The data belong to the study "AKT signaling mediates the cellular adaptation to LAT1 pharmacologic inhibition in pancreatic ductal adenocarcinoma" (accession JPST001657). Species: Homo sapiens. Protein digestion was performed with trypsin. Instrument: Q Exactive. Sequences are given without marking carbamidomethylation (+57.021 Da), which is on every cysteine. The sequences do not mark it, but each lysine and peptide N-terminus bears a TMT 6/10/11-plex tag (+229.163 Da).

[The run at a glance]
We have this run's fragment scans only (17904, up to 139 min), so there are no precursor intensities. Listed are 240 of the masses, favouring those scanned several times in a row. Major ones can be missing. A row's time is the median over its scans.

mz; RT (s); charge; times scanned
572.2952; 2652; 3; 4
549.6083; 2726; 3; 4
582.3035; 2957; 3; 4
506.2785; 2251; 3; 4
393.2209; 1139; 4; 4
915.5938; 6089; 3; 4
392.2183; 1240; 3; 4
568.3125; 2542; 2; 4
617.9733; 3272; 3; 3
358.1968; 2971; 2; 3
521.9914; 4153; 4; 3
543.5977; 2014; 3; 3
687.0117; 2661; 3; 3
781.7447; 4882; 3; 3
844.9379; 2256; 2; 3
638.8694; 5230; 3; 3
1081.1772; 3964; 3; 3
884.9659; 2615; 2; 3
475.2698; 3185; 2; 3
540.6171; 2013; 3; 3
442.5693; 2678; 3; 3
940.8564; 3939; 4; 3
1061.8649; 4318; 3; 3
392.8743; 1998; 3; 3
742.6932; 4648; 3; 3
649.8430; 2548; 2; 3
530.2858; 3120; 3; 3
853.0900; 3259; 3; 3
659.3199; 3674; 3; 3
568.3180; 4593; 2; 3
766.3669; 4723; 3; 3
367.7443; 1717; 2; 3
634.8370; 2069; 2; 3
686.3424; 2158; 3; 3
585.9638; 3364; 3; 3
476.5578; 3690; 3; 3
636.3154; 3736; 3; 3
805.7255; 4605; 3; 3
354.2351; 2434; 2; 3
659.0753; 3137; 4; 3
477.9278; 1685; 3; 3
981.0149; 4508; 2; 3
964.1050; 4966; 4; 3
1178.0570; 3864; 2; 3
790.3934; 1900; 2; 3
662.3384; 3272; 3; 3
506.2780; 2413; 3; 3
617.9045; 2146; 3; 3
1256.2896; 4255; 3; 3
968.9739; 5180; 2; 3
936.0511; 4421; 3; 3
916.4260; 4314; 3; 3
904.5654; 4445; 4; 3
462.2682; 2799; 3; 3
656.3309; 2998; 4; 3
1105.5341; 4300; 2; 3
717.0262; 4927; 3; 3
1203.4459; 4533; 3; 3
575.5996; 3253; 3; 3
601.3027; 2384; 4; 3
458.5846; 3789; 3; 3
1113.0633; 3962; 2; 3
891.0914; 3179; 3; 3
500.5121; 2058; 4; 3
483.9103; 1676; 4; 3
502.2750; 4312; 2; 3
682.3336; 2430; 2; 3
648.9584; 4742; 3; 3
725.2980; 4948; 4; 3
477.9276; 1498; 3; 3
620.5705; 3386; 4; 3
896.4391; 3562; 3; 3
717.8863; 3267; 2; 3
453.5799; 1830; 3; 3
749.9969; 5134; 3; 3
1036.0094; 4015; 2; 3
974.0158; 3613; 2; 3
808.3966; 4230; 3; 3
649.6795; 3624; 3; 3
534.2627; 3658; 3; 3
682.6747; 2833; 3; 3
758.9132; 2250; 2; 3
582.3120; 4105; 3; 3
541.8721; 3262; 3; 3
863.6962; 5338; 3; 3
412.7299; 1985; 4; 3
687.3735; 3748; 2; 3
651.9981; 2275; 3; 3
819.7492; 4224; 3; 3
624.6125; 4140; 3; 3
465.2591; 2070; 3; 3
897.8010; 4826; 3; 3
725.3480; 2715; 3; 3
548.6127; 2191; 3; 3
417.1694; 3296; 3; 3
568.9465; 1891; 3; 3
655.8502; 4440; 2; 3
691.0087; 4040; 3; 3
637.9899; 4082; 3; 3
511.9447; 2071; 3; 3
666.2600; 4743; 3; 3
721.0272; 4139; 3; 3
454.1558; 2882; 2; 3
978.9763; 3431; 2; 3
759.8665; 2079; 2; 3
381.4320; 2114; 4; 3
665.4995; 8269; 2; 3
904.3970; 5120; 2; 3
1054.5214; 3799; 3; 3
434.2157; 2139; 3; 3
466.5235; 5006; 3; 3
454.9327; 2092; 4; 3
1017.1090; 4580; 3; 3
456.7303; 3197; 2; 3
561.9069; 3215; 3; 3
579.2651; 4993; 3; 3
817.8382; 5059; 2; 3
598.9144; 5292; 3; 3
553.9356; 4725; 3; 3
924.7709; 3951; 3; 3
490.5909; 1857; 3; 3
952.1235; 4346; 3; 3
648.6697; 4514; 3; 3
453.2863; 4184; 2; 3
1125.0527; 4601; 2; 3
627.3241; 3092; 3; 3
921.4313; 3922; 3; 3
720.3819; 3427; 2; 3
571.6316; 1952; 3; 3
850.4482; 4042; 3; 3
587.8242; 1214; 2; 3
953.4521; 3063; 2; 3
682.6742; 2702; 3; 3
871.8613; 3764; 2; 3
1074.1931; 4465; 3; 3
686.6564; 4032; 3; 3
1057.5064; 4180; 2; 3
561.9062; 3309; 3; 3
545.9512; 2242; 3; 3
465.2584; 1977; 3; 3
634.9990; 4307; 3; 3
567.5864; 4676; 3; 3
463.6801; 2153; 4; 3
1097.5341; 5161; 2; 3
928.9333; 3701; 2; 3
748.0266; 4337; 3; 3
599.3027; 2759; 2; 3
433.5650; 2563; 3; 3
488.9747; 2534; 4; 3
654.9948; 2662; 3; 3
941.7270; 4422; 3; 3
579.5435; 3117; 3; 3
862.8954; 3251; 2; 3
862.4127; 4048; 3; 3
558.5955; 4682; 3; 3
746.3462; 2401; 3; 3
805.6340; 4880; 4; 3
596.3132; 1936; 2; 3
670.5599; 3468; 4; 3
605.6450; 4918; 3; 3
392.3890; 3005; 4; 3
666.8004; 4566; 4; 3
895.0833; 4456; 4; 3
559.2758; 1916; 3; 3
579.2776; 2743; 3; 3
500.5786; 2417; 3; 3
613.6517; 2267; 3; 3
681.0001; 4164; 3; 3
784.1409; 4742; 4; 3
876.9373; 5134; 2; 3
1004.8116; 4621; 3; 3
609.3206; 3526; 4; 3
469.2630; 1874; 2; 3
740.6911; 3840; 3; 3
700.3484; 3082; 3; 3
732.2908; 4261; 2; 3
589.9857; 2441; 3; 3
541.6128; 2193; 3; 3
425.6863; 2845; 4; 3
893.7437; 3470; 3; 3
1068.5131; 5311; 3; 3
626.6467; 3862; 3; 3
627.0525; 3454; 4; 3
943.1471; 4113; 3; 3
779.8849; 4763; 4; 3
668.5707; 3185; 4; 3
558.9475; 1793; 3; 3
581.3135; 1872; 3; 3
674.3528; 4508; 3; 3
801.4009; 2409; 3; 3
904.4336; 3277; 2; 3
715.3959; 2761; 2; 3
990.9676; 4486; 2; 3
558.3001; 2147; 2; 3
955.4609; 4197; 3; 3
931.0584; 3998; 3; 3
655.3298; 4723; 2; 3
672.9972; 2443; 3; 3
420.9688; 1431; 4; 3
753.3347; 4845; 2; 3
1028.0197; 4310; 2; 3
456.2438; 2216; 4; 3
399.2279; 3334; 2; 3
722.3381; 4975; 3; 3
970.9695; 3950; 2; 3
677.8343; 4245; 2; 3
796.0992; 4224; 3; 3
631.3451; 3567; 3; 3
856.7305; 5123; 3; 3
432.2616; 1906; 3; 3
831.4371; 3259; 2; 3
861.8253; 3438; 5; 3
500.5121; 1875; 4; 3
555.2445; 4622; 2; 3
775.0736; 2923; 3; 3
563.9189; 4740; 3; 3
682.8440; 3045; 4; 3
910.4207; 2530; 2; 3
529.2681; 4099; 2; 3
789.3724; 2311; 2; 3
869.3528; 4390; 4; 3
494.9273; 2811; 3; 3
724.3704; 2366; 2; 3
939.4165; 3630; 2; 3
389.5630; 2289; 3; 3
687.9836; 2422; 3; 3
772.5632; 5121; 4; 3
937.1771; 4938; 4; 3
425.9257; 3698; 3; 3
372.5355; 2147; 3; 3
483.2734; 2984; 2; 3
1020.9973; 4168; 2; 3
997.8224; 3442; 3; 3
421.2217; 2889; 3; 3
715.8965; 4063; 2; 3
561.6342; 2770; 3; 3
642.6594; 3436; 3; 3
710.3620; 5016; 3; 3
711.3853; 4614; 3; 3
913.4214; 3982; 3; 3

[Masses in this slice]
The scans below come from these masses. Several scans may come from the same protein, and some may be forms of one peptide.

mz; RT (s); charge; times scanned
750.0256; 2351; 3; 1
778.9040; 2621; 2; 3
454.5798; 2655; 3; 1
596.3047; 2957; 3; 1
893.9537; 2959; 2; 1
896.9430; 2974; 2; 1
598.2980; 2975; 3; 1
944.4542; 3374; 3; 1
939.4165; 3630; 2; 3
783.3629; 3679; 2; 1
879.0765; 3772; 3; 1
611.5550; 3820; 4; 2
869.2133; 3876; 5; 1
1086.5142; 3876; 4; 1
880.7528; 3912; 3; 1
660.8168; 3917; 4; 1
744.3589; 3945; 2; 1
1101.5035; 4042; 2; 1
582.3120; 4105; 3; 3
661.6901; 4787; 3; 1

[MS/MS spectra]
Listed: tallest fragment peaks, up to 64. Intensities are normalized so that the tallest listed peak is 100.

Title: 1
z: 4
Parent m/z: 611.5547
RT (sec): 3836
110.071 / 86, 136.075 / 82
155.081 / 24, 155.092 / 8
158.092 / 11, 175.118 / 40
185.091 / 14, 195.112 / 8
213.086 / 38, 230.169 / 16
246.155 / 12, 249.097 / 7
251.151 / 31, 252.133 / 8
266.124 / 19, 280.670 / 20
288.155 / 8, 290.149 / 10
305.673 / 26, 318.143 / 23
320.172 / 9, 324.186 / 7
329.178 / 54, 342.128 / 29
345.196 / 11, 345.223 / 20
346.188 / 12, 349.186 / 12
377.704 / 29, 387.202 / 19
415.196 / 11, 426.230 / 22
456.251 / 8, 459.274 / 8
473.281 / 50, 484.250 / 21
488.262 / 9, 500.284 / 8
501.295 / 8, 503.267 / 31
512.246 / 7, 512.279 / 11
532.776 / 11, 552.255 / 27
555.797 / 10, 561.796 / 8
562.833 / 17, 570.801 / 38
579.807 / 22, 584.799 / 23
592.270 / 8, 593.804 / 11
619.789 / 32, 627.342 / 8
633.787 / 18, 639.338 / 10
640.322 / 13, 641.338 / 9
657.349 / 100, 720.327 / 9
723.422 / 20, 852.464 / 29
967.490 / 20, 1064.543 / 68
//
Fragment annotation:
y1+	175.118
y2+	246.155
y3+	345.223
y4+	473.281
y5++	305.673
y6+	723.422
y7+	852.464
y8+	967.490
y8++	484.250
y9+	1064.543
y9++	532.776
b1+	345.196
b2+	501.295
b2++	251.151
b8++	552.255
b9++	633.787
y1-NH3+	158.092
y4-NH3+	456.251
b4-H3PO4+	657.349
b4-H3PO4++	329.178
b5-H3PO4++	377.704
b6-H3PO4++	426.230
b8-H3PO4++	503.267
b9-H3PO4++	584.799
b10-H3PO4++	641.338
internal PG	155.081
internal PD-CO	185.091
internal PP	195.112
internal PD	213.086
internal PPG	252.133
internal HQ	266.124
internal PGY	318.143
internal PDE	342.128
internal PPPG	349.186
internal PPGY	415.196
internal PPPGY	512.246
internal PDELH	592.270
internal PDELHQ	720.327
imm H	110.071
imm Y	136.075
whole tag	230.169
Rank 1: DRSS(ph)PPPGYIPDELHQVAR (likely); DRS(ph)SPPPGYIPDELHQVAR (unlikely)
The fragments leave the site open.

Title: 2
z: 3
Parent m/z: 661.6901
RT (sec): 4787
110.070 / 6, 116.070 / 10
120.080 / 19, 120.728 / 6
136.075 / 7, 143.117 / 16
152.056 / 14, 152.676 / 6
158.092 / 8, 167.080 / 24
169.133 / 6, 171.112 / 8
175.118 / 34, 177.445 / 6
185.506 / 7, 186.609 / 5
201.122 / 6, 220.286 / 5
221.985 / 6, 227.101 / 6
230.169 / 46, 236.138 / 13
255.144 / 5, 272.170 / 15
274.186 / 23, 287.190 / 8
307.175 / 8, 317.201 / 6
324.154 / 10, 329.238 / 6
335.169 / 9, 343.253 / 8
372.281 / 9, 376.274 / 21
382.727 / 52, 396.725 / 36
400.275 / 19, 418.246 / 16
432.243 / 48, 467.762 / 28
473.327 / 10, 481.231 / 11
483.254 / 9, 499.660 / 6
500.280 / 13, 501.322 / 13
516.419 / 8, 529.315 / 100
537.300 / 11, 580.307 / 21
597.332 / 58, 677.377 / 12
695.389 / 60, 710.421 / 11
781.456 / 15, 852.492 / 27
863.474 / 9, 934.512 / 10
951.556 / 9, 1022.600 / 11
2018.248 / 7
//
Fragment annotation:
y1+	175.118
y2+	274.186
y4+	500.280
y5+	597.332
y6+	710.421
y7+	781.456
y8+	852.492
y9+	951.556
y10+	1022.600
b1+	287.190
b2+	400.275
b3+	529.315
y1-NH3+	158.092
y4-NH3+	483.254
y5-NH3+	580.307
y9-NH3++	467.762
b5-H3PO4+	695.389
b7-H3PO4+	863.474
b8-H3PO4+	934.512
a2+	372.281
a3+	501.322
internal AV-CO	143.117
internal AV	171.112
internal EP	227.101
internal PPE	324.154
whole tag	230.169
Rank 1: GLEPS(ph)PAAVAALPPEVR (confident)

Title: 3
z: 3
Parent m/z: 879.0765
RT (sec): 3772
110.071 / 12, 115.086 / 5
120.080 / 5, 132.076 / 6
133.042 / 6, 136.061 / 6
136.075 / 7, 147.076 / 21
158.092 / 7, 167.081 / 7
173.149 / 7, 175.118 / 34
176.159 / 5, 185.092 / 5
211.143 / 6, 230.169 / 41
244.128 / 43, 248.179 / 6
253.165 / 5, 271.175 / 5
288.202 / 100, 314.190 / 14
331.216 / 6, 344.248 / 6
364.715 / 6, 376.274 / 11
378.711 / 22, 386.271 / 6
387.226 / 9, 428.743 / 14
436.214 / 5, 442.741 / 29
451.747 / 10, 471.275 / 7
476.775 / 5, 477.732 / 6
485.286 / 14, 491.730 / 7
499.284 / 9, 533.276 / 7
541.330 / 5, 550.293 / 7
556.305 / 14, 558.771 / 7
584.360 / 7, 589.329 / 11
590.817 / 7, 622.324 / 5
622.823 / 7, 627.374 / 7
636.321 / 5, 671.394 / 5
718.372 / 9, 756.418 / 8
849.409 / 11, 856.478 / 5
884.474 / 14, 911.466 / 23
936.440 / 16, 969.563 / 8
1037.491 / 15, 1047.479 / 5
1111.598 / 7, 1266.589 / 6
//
Fragment annotation:
y1+	175.118
y2+	288.202
y5+	589.329
y6+	718.372
y7+	849.409
y8+	936.440
y9+	1037.491
y11+	1266.589
b1+	386.271
b6++	491.730
y1-NH3+	158.092
y2-NH3+	271.175
b3-NH3+	541.330
b4-H3PO4+	627.374
b4-H3PO4++	314.190
b5-H3PO4+	756.418
b5-H3PO4++	378.711
b6-H3PO4+	884.474
b6-H3PO4++	442.741
b7-H3PO4++	499.284
b8-H3PO4+	1111.598
b8-H3PO4++	556.305
b9-H3PO4++	636.321
imm C(cam)	133.042
whole tag	230.169
Rank 1: RTAS(ph)EQINCTQTSMEVSDLR (probable); RT(ph)ASEQINCTQTSMEVSDLR (unlikely)
The fragments leave the site open.

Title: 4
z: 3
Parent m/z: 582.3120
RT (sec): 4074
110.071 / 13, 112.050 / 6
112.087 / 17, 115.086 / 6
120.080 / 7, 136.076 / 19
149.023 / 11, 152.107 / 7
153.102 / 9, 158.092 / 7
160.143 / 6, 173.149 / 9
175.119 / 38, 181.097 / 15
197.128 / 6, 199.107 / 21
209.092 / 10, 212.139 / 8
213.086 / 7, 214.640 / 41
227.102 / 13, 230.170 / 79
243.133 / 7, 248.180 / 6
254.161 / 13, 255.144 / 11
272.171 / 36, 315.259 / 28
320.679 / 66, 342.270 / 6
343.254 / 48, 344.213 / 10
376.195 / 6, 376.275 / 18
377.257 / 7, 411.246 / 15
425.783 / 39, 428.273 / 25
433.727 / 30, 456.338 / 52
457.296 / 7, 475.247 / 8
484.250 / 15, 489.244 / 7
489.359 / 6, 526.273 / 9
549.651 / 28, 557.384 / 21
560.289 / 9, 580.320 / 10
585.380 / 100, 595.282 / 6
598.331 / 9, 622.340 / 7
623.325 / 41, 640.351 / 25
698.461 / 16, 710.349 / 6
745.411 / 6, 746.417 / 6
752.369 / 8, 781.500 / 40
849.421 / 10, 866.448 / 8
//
Fragment annotation:
y1+	175.119
y2+	272.171
y3+	428.273
y3++	214.640
y5+	640.351
y5++	320.679
y7+	866.448
y7++	433.727
b1+	343.254
b2+	456.338
b3+	585.380
b4+	698.461
y1-NH3+	158.092
y2-H2O+	254.161
y2-NH3+	255.144
y3-NH3+	411.246
y4-NH3+	526.273
y5-H2O+	622.340
y5-NH3+	623.325
y6-NH3+	752.369
y6-H2O++	376.195
y7-NH3+	849.421
y8-H3PO4++	475.247
b5-H3PO4+	781.500
a1+	315.259
a3+	557.384
parent-H3PO4+++	549.651
internal PE-CO	199.107
internal PE-H2O	209.092
internal PD	213.086
internal PE	227.102
internal LE	243.133
internal PEPDR	595.282
imm R-NH3	112.087
whole tag	230.170
Rank 1: ILELT(ph)PEPDRPR (confident)

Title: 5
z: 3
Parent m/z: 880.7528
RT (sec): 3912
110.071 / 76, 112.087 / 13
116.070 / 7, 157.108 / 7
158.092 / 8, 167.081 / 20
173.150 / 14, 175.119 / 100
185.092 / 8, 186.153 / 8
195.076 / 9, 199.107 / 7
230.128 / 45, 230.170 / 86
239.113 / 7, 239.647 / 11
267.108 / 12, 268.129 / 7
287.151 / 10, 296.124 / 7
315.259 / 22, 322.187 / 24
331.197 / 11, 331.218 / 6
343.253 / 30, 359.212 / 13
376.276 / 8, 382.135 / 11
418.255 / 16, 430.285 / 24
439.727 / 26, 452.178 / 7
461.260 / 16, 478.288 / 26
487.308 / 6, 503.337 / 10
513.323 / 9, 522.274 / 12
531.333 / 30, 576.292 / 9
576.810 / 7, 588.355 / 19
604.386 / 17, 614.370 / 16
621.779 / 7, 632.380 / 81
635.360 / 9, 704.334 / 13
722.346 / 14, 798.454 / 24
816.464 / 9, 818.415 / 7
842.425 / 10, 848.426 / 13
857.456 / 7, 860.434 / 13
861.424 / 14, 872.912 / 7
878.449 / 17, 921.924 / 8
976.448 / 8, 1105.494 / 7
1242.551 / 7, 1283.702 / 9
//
Fragment annotation:
y1+	175.119
y2+	331.218
y3+	478.288
y3++	239.647
y7+	878.449
y7++	439.727
y15++	872.912
b1+	343.253
b2+	430.285
b3+	531.333
b4+	632.380
y1-H2O+	157.108
y1-NH3+	158.092
y3-NH3+	461.260
y4-NH3+	576.292
y7-H2O+	860.434
y7-NH3+	861.424
y8-NH3+	976.448
y9-NH3+	1105.494
y10-NH3+	1242.551
y10-NH3++	621.779
b3-H2O+	513.323
b4-H2O+	614.370
b6-H3PO4+	798.454
b11-H3PO4+	1283.702
a1+	315.259
a3+	503.337
a4+	604.386
internal TP	199.107
internal HE-CO	239.113
internal HE	267.108
internal HED	382.135
imm H	110.071
imm R-NH3	112.087
whole tag	230.170
Rank 1: LSTTPS(ph)PTSSLHEDGVEDFRR (possible); LSTTPSPTS(ph)SLHEDGVEDFRR (unlikely); LSTTPSPTSS(ph)LHEDGVEDFRR (unlikely); LSTTPSPT(ph)SSLHEDGVEDFRR (unlikely)
The fragments leave the site open.

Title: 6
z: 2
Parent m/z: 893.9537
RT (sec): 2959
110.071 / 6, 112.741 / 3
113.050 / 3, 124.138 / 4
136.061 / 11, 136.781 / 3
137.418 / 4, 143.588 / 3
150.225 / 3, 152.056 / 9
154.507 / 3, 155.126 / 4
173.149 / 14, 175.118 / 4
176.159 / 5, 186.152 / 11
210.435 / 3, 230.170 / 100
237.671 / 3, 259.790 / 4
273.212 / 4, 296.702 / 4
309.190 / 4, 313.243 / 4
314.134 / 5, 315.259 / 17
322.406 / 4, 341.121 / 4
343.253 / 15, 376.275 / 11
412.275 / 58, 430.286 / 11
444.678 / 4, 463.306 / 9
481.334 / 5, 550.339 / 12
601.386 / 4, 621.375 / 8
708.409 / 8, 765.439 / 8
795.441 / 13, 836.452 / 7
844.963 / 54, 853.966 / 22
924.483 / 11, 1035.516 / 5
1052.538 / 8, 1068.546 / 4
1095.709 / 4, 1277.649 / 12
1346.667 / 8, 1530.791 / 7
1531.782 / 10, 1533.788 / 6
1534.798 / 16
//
Fragment annotation:
y1+	376.275
y2+	463.306
y3+	550.339
y4+	621.375
y5+	708.409
y6+	795.441
y7+	924.483
y8+	1052.538
y10+	1277.649
b1+	343.253
y8-NH3+	1035.516
y11-H3PO4+	1346.667
b2-H3PO4+	412.275
b5-H3PO4+	765.439
b8-H3PO4+	1068.546
a1+	315.259
parent-H3PO4++	844.963
whole tag	230.170
Rank 1: LS(ph)PQQESSASSK (confident)

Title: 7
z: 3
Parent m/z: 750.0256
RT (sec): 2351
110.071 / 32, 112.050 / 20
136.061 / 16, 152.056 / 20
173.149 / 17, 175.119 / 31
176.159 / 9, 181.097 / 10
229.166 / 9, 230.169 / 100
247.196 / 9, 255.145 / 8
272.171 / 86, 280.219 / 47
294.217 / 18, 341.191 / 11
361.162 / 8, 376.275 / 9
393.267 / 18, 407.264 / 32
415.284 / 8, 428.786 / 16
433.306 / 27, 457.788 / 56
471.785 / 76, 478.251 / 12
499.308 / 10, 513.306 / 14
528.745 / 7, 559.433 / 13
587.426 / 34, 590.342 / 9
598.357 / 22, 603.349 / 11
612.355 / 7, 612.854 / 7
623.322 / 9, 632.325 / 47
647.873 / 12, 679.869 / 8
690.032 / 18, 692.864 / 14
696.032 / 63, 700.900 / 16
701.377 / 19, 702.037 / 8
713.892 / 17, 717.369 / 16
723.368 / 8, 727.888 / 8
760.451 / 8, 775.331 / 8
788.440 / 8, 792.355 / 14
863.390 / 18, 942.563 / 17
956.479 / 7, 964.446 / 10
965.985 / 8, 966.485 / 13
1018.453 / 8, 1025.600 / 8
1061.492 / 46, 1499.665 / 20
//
Fragment annotation:
y1+	175.119
y2+	272.171
b1+	587.426
b1++	294.217
b3++	407.264
b4+	942.563
b4++	471.785
b8++	679.869
y2-NH3+	255.145
y3-H3PO4+	341.191
y4-H3PO4+	478.251
y6-H3PO4+	632.325
y7-H3PO4+	792.355
y8-H3PO4+	863.390
y9-H3PO4+	964.446
y10-H3PO4+	1061.492
b5-CH4SO+	1025.600
a1+	559.433
parent-H3PO4+++	717.369
imm H	110.071
whole tag	230.169
Rank 1: KPEEM(ox)PTACPGHS(ph)PR (confident)

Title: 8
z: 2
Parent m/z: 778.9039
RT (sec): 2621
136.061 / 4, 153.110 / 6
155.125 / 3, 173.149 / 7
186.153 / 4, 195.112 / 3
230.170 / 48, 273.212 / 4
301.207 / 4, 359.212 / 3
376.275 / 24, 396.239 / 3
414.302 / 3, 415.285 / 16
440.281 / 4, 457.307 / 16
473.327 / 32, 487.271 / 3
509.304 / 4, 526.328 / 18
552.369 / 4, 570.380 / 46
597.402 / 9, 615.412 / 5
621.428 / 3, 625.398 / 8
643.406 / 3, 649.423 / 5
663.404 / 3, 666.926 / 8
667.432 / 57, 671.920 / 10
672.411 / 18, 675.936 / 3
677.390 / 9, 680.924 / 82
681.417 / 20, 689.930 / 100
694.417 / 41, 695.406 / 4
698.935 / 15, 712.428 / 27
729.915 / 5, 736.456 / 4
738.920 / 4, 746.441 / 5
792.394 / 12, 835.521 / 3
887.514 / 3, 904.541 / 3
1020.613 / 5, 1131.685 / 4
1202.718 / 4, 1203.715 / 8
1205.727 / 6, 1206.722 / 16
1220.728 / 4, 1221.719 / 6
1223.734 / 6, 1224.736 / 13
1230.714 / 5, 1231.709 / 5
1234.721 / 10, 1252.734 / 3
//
Fragment annotation:
y1+	376.275
y2+	473.327
y3+	570.380
y4+	667.432
b1+	301.207
b2+	457.307
y3-H2O+	552.369
y4-H2O+	649.423
y5-H3PO4+	736.456
y6-H3PO4+	835.521
b2-NH3+	440.281
b3-H3PO4+	526.328
b4-H3PO4+	625.398
b5-H3PO4+	792.394
a1+	273.212
parent-H3PO4++	729.915
whole tag	230.170
Rank 1: ARS(ph)VS(ph)PPPK (confident)

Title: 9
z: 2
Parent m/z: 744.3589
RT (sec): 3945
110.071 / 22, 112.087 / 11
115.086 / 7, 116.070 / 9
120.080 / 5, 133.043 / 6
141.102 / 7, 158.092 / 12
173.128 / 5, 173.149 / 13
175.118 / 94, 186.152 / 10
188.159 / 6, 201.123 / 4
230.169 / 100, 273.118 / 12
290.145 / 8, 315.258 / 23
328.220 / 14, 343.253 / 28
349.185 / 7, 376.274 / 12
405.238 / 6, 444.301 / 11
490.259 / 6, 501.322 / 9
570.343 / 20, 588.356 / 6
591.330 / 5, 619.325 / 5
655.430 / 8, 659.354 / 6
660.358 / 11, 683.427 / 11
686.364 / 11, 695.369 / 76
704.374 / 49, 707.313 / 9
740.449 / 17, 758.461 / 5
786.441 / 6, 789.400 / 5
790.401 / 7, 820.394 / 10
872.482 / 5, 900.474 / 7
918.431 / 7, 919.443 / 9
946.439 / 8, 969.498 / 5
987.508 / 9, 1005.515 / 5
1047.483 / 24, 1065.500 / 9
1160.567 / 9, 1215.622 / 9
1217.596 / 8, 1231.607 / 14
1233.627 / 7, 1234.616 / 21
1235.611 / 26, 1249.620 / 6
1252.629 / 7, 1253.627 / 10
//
Fragment annotation:
y1+	175.118
y2+	290.145
y4+	490.259
y6+	707.313
y7+	820.394
b1+	343.253
b2+	444.301
b3+	501.322
y1-NH3+	158.092
y2-NH3+	273.118
y9-H3PO4+	946.439
y10-H3PO4+	1047.483
b4-H3PO4+	570.343
b5-H3PO4+	683.427
b6-H3PO4+	740.449
b7-H3PO4+	900.474
b8-H3PO4+	987.508
b10-H3PO4+	1215.622
a1+	315.258
parent-H3PO4++	695.369
internal SI-CO	173.128
internal SI	201.123
imm R-NH3	112.087
imm C(cam)	133.043
whole tag	230.169
Rank 1: LTGS(ph)LGCSIDR (confident)

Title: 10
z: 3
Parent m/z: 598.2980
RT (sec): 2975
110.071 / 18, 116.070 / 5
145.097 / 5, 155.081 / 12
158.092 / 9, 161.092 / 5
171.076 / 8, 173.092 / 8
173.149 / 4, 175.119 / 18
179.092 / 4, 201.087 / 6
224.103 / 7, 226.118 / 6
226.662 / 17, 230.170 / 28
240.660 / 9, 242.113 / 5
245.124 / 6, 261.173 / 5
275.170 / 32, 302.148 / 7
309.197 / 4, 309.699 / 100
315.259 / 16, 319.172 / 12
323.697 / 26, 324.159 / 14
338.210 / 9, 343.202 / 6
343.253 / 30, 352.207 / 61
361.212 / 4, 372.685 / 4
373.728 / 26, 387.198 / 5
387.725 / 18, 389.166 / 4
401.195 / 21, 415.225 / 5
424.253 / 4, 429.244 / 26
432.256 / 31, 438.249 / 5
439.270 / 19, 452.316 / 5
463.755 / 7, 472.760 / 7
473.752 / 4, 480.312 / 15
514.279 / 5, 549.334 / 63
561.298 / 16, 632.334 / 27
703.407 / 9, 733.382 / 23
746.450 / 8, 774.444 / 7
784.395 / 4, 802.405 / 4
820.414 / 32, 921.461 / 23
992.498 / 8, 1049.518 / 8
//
Fragment annotation:
y1+	175.119
y3+	319.172
y4+	432.256
y5+	561.298
y6+	632.334
y7+	733.382
y8+	820.414
y9+	921.461
y10+	992.498
y11+	1049.518
b1+	343.253
b2+	480.312
b2++	240.660
b3++	324.159
b4++	372.685
b5++	401.195
y1-NH3+	158.092
y2-NH3+	245.124
y3-NH3+	302.148
y4-NH3+	415.225
y8-H2O+	802.405
b3-H3PO4+	549.334
b3-H3PO4++	275.170
b4-H3PO4++	323.697
b5-H3PO4+	703.407
b5-H3PO4++	352.207
b6-H3PO4+	774.444
b6-H3PO4++	387.725
b7-H3PO4++	438.249
a1+	315.259
a2+	452.316
internal AT-CO	145.097
internal PG	155.081
internal AT	173.092
internal AE	201.087
internal PGA	226.118
internal STAE	389.166
imm H	110.071
whole tag	230.170
Rank 1: LHS(ph)PGATSTAELGSR (confident)

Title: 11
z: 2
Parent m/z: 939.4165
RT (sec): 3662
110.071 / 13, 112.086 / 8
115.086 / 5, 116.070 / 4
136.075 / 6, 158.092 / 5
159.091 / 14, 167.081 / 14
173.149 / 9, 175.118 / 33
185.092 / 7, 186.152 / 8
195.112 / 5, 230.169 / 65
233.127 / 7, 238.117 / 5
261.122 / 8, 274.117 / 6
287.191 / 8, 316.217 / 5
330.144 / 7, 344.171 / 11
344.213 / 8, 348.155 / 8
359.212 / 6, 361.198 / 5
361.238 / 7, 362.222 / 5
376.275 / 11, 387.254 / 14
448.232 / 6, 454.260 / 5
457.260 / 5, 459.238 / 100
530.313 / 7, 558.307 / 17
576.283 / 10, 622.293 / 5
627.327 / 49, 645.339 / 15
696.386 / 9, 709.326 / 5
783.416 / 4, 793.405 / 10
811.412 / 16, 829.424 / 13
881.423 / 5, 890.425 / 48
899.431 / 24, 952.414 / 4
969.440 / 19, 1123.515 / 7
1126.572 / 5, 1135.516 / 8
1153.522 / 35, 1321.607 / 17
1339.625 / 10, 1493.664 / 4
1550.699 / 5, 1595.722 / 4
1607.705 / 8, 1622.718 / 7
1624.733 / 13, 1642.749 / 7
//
Fragment annotation:
y1+	175.118
y2+	361.198
y3+	448.232
y5+	622.293
y6+	709.326
y8+	969.440
y10+	1153.522
b1+	287.191
b2+	344.213
b3+	459.238
b4+	558.307
y1-NH3+	158.092
y2-NH3+	344.171
y8-NH3+	952.414
y10-H2O+	1135.516
y12-H3PO4+	1321.607
y14-H3PO4+	1493.664
b5-H3PO4+	627.327
b7-H3PO4+	811.412
a2+	316.217
a4+	530.313
parent-H3PO4++	890.425
internal PS-H2O	167.081
internal PS	185.092
internal PY-CO	233.127
internal PY	261.122
internal SW	274.117
internal SPY-H2O	330.144
internal SPY	348.155
imm R-NH3	112.086
imm Y	136.075
imm W	159.091
whole tag	230.169
Rank 1: GGDVS(ph)PSPYSSSSWR (possible); GGDVSPS(ph)PYSSSSWR (possible)
The fragments leave the site open.

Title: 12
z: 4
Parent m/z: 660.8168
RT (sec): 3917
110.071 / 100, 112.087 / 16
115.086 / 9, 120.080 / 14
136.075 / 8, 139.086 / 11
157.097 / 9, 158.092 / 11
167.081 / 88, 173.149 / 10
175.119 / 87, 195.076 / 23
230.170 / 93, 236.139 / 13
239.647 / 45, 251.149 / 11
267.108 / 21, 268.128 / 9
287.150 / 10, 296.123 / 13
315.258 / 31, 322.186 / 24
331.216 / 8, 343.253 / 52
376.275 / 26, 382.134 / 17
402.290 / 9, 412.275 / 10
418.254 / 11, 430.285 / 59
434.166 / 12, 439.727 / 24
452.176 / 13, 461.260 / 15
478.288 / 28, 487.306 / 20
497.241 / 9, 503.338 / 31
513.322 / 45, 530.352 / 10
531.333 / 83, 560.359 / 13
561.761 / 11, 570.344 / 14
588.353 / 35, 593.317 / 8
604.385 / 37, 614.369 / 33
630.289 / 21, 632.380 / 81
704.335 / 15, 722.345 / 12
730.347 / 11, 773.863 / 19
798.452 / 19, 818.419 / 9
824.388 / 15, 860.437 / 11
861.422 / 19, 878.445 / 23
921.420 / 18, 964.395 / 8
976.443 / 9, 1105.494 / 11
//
Fragment annotation:
y1+	175.119
y2+	331.216
y3+	478.288
y3++	239.647
y4+	593.317
y7+	878.445
y7++	439.727
y8++	497.241
y9++	561.761
y10++	630.289
y12++	730.347
y13++	773.863
b1+	343.253
b2+	430.285
b3+	531.333
b4+	632.380
b13++	824.388
y1-NH3+	158.092
y3-NH3+	461.260
y7-H2O+	860.437
y7-NH3+	861.422
y8-NH3+	976.443
y9-NH3+	1105.494
b2-H2O+	412.275
b3-H2O+	513.322
b4-H2O+	614.369
b6-H3PO4+	798.452
a1+	315.258
a2+	402.290
a3+	503.338
a4+	604.385
internal GV	157.097
internal LH	251.149
internal HE	267.108
internal HED	382.134
imm H	110.071
imm R-NH3	112.087
imm F	120.080
whole tag	230.170
Rank 1: LSTTPS(ph)PTSSLHEDGVEDFRR (probable)

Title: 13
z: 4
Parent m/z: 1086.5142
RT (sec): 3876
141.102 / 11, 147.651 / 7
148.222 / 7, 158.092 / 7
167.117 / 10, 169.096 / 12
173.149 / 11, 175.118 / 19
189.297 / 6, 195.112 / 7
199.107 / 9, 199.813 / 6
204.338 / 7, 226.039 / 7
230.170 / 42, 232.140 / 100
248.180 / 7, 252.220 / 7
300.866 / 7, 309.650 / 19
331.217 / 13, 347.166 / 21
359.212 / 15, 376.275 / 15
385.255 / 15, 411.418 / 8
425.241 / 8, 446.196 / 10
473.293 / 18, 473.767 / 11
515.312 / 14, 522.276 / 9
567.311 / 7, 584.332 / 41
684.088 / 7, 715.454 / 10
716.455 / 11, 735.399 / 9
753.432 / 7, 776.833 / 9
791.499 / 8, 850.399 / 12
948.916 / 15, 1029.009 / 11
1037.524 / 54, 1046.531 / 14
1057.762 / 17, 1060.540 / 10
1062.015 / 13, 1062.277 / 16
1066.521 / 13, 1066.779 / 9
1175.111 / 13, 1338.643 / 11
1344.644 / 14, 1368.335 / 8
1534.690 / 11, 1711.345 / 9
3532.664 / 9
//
Fragment annotation:
y1+	175.118
y2+	232.140
y3+	347.166
y5++	309.650
y8++	446.196
y15++	776.833
y19++	948.916
b1+	359.212
b2+	515.312
b5+	850.399
y1-NH3+	158.092
b3-H3PO4+	584.332
b6-H3PO4++	425.241
b7-H3PO4++	473.767
a1+	331.217
whole tag	230.170
Rank 1: ERS(ph)PAPPPPAVFPAARPEPGDGLSSPAGGSYETGDRDDGR isolated at M+1 (probable)

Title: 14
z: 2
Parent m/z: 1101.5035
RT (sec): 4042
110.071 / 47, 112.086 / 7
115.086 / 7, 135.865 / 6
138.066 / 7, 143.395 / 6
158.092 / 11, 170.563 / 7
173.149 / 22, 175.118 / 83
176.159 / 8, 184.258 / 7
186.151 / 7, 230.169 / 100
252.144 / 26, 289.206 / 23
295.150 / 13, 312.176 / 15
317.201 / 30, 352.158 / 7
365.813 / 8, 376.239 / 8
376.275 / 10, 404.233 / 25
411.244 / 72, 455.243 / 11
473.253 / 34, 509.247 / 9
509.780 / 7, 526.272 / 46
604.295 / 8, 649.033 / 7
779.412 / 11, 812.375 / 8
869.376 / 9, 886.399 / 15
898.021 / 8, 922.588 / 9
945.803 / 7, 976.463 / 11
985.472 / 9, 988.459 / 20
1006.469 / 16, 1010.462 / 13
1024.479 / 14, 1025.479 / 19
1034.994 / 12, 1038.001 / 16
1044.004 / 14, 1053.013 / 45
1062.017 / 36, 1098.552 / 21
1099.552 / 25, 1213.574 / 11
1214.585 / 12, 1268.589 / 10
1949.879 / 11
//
Fragment annotation:
y1+	175.118
y2+	312.176
y3+	411.244
y4+	526.272
y8+	886.399
y9+	985.472
y10+	1098.552
y11+	1213.574
b1+	317.201
b2+	404.233
y1-NH3+	158.092
y2-NH3+	295.150
y4-NH3+	509.247
y8-NH3+	869.376
b3-H3PO4+	473.253
b4-H3PO4+	604.295
b8-H3PO4+	1006.469
a1+	289.206
a2+	376.239
internal DVH	352.158
imm H	110.071
imm R-NH3	112.086
whole tag	230.169
y10+ isotope	1099.552
y11+ isotope	1214.585
Rank 1: SSS(ph)MSSIDLVSASDDVHR (likely); SSSMS(ph)SIDLVSASDDVHR (unlikely)
The fragments leave the site open.

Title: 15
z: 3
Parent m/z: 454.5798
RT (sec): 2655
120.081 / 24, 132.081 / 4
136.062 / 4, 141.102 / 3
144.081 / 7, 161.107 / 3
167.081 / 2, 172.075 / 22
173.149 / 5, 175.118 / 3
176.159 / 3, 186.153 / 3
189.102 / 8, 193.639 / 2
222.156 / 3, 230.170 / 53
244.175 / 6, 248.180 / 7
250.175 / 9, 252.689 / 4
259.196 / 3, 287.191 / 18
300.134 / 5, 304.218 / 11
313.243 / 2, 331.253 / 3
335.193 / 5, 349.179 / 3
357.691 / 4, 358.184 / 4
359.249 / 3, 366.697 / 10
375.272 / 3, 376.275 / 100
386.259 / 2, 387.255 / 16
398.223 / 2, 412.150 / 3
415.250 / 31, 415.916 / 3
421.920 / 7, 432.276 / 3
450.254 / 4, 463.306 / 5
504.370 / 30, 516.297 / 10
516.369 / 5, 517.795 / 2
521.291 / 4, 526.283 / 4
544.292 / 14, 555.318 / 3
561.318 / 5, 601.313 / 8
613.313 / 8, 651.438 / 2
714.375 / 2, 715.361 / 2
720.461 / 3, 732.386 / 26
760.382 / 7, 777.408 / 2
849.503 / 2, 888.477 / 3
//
Fragment annotation: -
Rank 1: unknown

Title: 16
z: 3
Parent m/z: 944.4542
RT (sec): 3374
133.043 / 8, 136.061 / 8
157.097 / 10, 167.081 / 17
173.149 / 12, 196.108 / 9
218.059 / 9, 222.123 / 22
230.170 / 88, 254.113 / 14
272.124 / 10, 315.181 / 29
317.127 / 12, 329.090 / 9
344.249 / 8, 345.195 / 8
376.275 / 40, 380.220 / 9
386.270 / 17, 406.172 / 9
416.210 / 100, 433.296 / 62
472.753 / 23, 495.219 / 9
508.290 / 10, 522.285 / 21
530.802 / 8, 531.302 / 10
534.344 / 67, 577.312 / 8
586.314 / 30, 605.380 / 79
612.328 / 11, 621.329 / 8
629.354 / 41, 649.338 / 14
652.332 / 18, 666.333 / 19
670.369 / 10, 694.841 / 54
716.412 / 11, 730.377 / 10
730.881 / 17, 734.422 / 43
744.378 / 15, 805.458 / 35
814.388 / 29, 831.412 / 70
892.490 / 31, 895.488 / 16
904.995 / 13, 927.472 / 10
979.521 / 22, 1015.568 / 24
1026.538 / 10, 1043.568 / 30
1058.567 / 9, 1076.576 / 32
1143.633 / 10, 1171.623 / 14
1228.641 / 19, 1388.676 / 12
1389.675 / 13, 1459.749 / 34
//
Fragment annotation:
y1+	376.275
y2+	433.296
y3+	534.344
y4+	605.380
y5+	734.422
y6+	805.458
y7+	892.490
y8+	979.521
y9+	1076.576
b1+	386.270
b3+	629.354
b3++	315.181
b5+	831.412
b5++	416.210
b6++	472.753
b7+	1043.568
b7++	522.285
b8+	1171.623
b8++	586.314
b9++	666.333
b10+	1388.676
b10++	694.841
b11++	744.378
y5-H2O+	716.412
y9-H2O+	1058.567
b3-NH3+	612.328
b5-NH3+	814.388
b6-NH3+	927.472
b7-NH3+	1026.538
b8-H2O++	577.312
a7+	1015.568
a8+	1143.633
internal GV	157.097
internal CG	218.059
internal PSS-H2O	254.113
internal PSS	272.124
internal CGV	317.127
imm C(cam)	133.043
whole tag	230.170
b10+ isotope	1389.675
Rank 1: RQDSDLVQCGVTS(ph)PSSAEATGK (likely); RQDSDLVQCGVT(ph)SPSSAEATGK (unlikely)
The fragments leave the site open.

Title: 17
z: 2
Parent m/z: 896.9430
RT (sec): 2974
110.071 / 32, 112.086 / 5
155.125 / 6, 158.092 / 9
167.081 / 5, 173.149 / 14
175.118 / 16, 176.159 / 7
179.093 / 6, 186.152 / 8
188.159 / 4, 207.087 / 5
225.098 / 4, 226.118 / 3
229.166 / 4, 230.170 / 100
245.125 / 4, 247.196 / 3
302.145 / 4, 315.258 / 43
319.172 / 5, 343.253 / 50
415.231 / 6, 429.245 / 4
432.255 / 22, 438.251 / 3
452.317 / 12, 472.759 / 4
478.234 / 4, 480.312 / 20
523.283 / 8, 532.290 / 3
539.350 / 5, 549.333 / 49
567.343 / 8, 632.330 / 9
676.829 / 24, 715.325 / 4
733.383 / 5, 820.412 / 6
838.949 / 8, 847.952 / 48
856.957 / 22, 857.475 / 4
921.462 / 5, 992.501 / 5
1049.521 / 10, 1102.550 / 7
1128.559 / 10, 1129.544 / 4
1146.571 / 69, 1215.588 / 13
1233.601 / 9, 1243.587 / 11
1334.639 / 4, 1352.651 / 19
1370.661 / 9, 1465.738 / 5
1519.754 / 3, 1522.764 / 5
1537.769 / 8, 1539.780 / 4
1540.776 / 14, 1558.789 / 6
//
The same neutral mass as scan 10, in a different charge state and at about the same time. Shared peaks include scan 10's y3+, y4+, y6+, y7+, y8+, y9+, y10+ and y11+.
Fragment annotation:
y1+	175.118
y3+	319.172
y4+	432.255
y6+	632.330
y7+	733.383
y8+	820.412
y9+	921.462
y10+	992.501
y11+	1049.521
y12+	1146.571
b1+	343.253
b2+	480.312
y1-NH3+	158.092
y2-NH3+	245.125
y3-NH3+	302.145
y4-NH3+	415.231
y12-H2O+	1128.559
y12-NH3+	1129.544
y13-H3PO4+	1215.588
y14-H3PO4+	1352.651
y14-H3PO4++	676.829
b3-H3PO4+	549.333
b7-H3PO4++	438.251
b7-H2O++	478.234
b9-H3PO4++	532.290
a1+	315.258
a2+	452.317
parent-H3PO4++	847.952
internal PGA	226.118
imm H	110.071
imm R-NH3	112.086
whole tag	230.170
Rank 1: LHS(ph)PGATSTAELGSR (confident)

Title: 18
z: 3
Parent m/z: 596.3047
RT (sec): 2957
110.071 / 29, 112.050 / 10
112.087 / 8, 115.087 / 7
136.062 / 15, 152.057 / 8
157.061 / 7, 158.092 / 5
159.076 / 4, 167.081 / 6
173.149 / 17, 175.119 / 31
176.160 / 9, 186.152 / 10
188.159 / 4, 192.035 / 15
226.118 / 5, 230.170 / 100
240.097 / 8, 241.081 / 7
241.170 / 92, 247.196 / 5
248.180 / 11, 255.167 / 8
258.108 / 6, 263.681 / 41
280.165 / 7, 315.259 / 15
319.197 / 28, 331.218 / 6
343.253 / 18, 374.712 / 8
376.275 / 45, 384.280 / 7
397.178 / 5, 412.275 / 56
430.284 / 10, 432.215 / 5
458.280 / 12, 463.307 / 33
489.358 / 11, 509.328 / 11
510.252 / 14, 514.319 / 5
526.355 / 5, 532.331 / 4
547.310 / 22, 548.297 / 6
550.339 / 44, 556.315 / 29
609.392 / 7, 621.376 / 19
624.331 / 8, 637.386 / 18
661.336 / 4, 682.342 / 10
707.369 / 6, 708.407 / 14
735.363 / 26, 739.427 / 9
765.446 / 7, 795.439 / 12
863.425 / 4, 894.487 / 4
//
The same neutral mass as scan 6, at another charge and at about the same time. Shared peaks include scan 6's b1+, y1+, y2+, y3+, y4+, y5+ and y6+.
Fragment annotation:
y1+	376.275
y2+	463.307
y3+	550.339
y4+	621.376
y5+	708.407
y6+	795.439
b1+	343.253
b2+	510.252
b4+	735.363
b5+	863.425
y3-H2O+	532.331
b2-H3PO4+	412.275
b3-H3PO4+	509.328
b4-H3PO4+	637.386
b5-H3PO4+	765.446
b6-H3PO4+	894.487
a1+	315.259
a4+	707.369
whole tag	230.170
Rank 1: LS(ph)PQQESSASSK (confident)

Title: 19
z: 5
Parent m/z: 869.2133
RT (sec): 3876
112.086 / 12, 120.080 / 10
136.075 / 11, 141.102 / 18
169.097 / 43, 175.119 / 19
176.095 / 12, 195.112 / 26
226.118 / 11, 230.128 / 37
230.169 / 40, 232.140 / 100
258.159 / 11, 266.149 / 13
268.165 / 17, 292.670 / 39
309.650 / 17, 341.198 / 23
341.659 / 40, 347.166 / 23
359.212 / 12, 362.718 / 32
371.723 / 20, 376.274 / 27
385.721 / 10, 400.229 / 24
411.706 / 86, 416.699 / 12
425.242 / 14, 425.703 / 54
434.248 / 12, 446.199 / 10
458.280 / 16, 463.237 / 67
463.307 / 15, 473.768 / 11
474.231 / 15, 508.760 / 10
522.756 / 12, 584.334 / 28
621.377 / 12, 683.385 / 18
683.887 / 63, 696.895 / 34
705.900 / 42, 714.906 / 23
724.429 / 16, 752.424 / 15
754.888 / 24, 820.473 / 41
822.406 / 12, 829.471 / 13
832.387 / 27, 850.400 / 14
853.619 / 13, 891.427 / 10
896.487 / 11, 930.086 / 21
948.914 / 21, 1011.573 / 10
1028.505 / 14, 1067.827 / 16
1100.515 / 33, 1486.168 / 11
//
Fragment annotation:
y1+	175.119
y2+	232.140
y3+	347.166
y5++	309.650
y8++	446.199
y19++	948.914
y32+++	1067.827
b1+	359.212
b2++	258.159
b3++	341.659
b5+	850.400
b5++	425.703
b6++	474.231
b7++	522.756
b3-H3PO4+	584.334
b3-H3PO4++	292.670
b4-H3PO4++	341.198
b5-H3PO4+	752.424
b5-H2O+	832.387
b5-H2O++	416.699
b6-H3PO4++	425.242
b7-H3PO4++	473.768
a5+	822.406
internal PAG	226.118
internal PAP	266.149
internal PAV	268.165
imm R-NH3	112.086
imm F	120.080
imm Y	136.075
whole tag	230.169
Rank 1: ERS(ph)PAPPPPAVFPAARPEPGDGLSSPAGGSYETGDRDDGR (probable)

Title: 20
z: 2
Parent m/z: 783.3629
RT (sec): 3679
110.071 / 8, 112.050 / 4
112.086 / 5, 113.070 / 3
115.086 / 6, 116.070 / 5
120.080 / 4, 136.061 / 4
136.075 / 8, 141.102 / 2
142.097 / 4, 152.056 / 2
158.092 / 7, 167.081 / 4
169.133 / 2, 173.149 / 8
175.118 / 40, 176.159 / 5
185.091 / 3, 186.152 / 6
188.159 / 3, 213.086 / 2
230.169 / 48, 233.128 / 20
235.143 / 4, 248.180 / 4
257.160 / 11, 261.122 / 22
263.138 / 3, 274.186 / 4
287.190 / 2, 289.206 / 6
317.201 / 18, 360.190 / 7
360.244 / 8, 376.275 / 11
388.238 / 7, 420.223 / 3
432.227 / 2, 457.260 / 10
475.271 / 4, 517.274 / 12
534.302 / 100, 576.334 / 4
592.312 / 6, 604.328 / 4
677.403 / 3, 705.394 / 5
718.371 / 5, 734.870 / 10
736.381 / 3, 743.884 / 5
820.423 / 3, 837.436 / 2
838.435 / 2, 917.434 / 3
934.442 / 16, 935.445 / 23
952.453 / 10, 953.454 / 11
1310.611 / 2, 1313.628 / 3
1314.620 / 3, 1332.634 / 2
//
Fragment annotation:
y1+	175.118
y2+	274.186
y4+	534.302
b1+	317.201
b2+	388.238
b3+	475.271
b5+	736.381
y1-NH3+	158.092
y2-NH3+	257.160
y3-NH3+	420.223
y4-NH3+	517.274
b3-H2O+	457.260
b4-H2O+	604.328
b5-H2O+	718.371
b7-H3PO4+	934.442
a1+	289.206
a2+	360.244
internal DP-CO	185.091
internal DP	213.086
internal PY-CO	233.128
internal YV-CO	235.143
internal PY	261.122
internal YV	263.138
internal PYV	360.190
imm R-NH3	112.086
imm F	120.080
imm Y	136.075
whole tag	230.169
Rank 1: SASFNT(ph)DPYVR (probable); SAS(ph)FNTDPYVR (unlikely)
The fragments leave the site open.

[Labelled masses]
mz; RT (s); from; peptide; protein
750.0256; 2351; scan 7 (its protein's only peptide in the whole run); KPEEM(ox)PTACPGHS(ph)PR; SMARCAL1 (rests on one peptide)
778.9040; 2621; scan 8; ARS(ph)VS(ph)PPPK; SRSF6
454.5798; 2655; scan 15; unknown; -
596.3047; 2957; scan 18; LS(ph)PQQESSASSK; HIVEP1
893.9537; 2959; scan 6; LS(ph)PQQESSASSK; HIVEP1
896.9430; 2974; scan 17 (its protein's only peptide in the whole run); LHS(ph)PGATSTAELGSR; CEP250 (rests on one peptide)
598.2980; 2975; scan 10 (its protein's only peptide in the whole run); LHS(ph)PGATSTAELGSR; CEP250 (rests on one peptide)
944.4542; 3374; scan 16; RQDSDLVQCGVTS(ph)PSSAEATGK (site uncertain); CBX8
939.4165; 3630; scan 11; GGDVS(ph)PSPYSSSSWR (site uncertain); CDK13
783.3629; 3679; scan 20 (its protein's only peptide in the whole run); SASFNT(ph)DPYVR (site uncertain); AGO2 (rests on one peptide)
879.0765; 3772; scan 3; RTAS(ph)EQINCTQTSMEVSDLR (site uncertain); HIVEP1
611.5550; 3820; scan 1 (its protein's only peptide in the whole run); DRSS(ph)PPPGYIPDELHQVAR (site uncertain); MAP3K2 (rests on one peptide)
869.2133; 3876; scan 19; ERS(ph)PAPPPPAVFPAARPEPGDGLSSPAGGSYETGDRDDGR; MEF2D
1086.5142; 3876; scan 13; ERS(ph)PAPPPPAVFPAARPEPGDGLSSPAGGSYETGDRDDGR isolated at M+1; MEF2D
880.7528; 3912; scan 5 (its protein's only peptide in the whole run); LSTTPS(ph)PTSSLHEDGVEDFRR (site uncertain); TOX4 (rests on one peptide)
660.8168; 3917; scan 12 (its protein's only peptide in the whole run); LSTTPS(ph)PTSSLHEDGVEDFRR; TOX4 (rests on one peptide)
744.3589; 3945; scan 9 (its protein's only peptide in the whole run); LTGS(ph)LGCSIDR; LYST (rests on one peptide)
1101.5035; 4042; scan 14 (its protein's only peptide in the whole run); SSS(ph)MSSIDLVSASDDVHR (site uncertain); CERT1 (rests on one peptide)
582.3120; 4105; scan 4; ILELT(ph)PEPDRPR; CDK13
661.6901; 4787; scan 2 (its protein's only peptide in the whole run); GLEPS(ph)PAAVAALPPEVR; DIP2B (rests on one peptide)

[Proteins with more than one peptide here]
- Scans 3, 6 and 18: 2 peptides of Zinc finger protein 40 (HIVEP1, P15822). These scans cover residues 1365-1384 and 1734-1745 of its 2718 residues.
- Scans 4 and 11: 2 peptides of Cyclin-dependent kinase 13 (CDK13, Q14004). These scans cover residues 379-393 and 1242-1253 of its 1512 residues.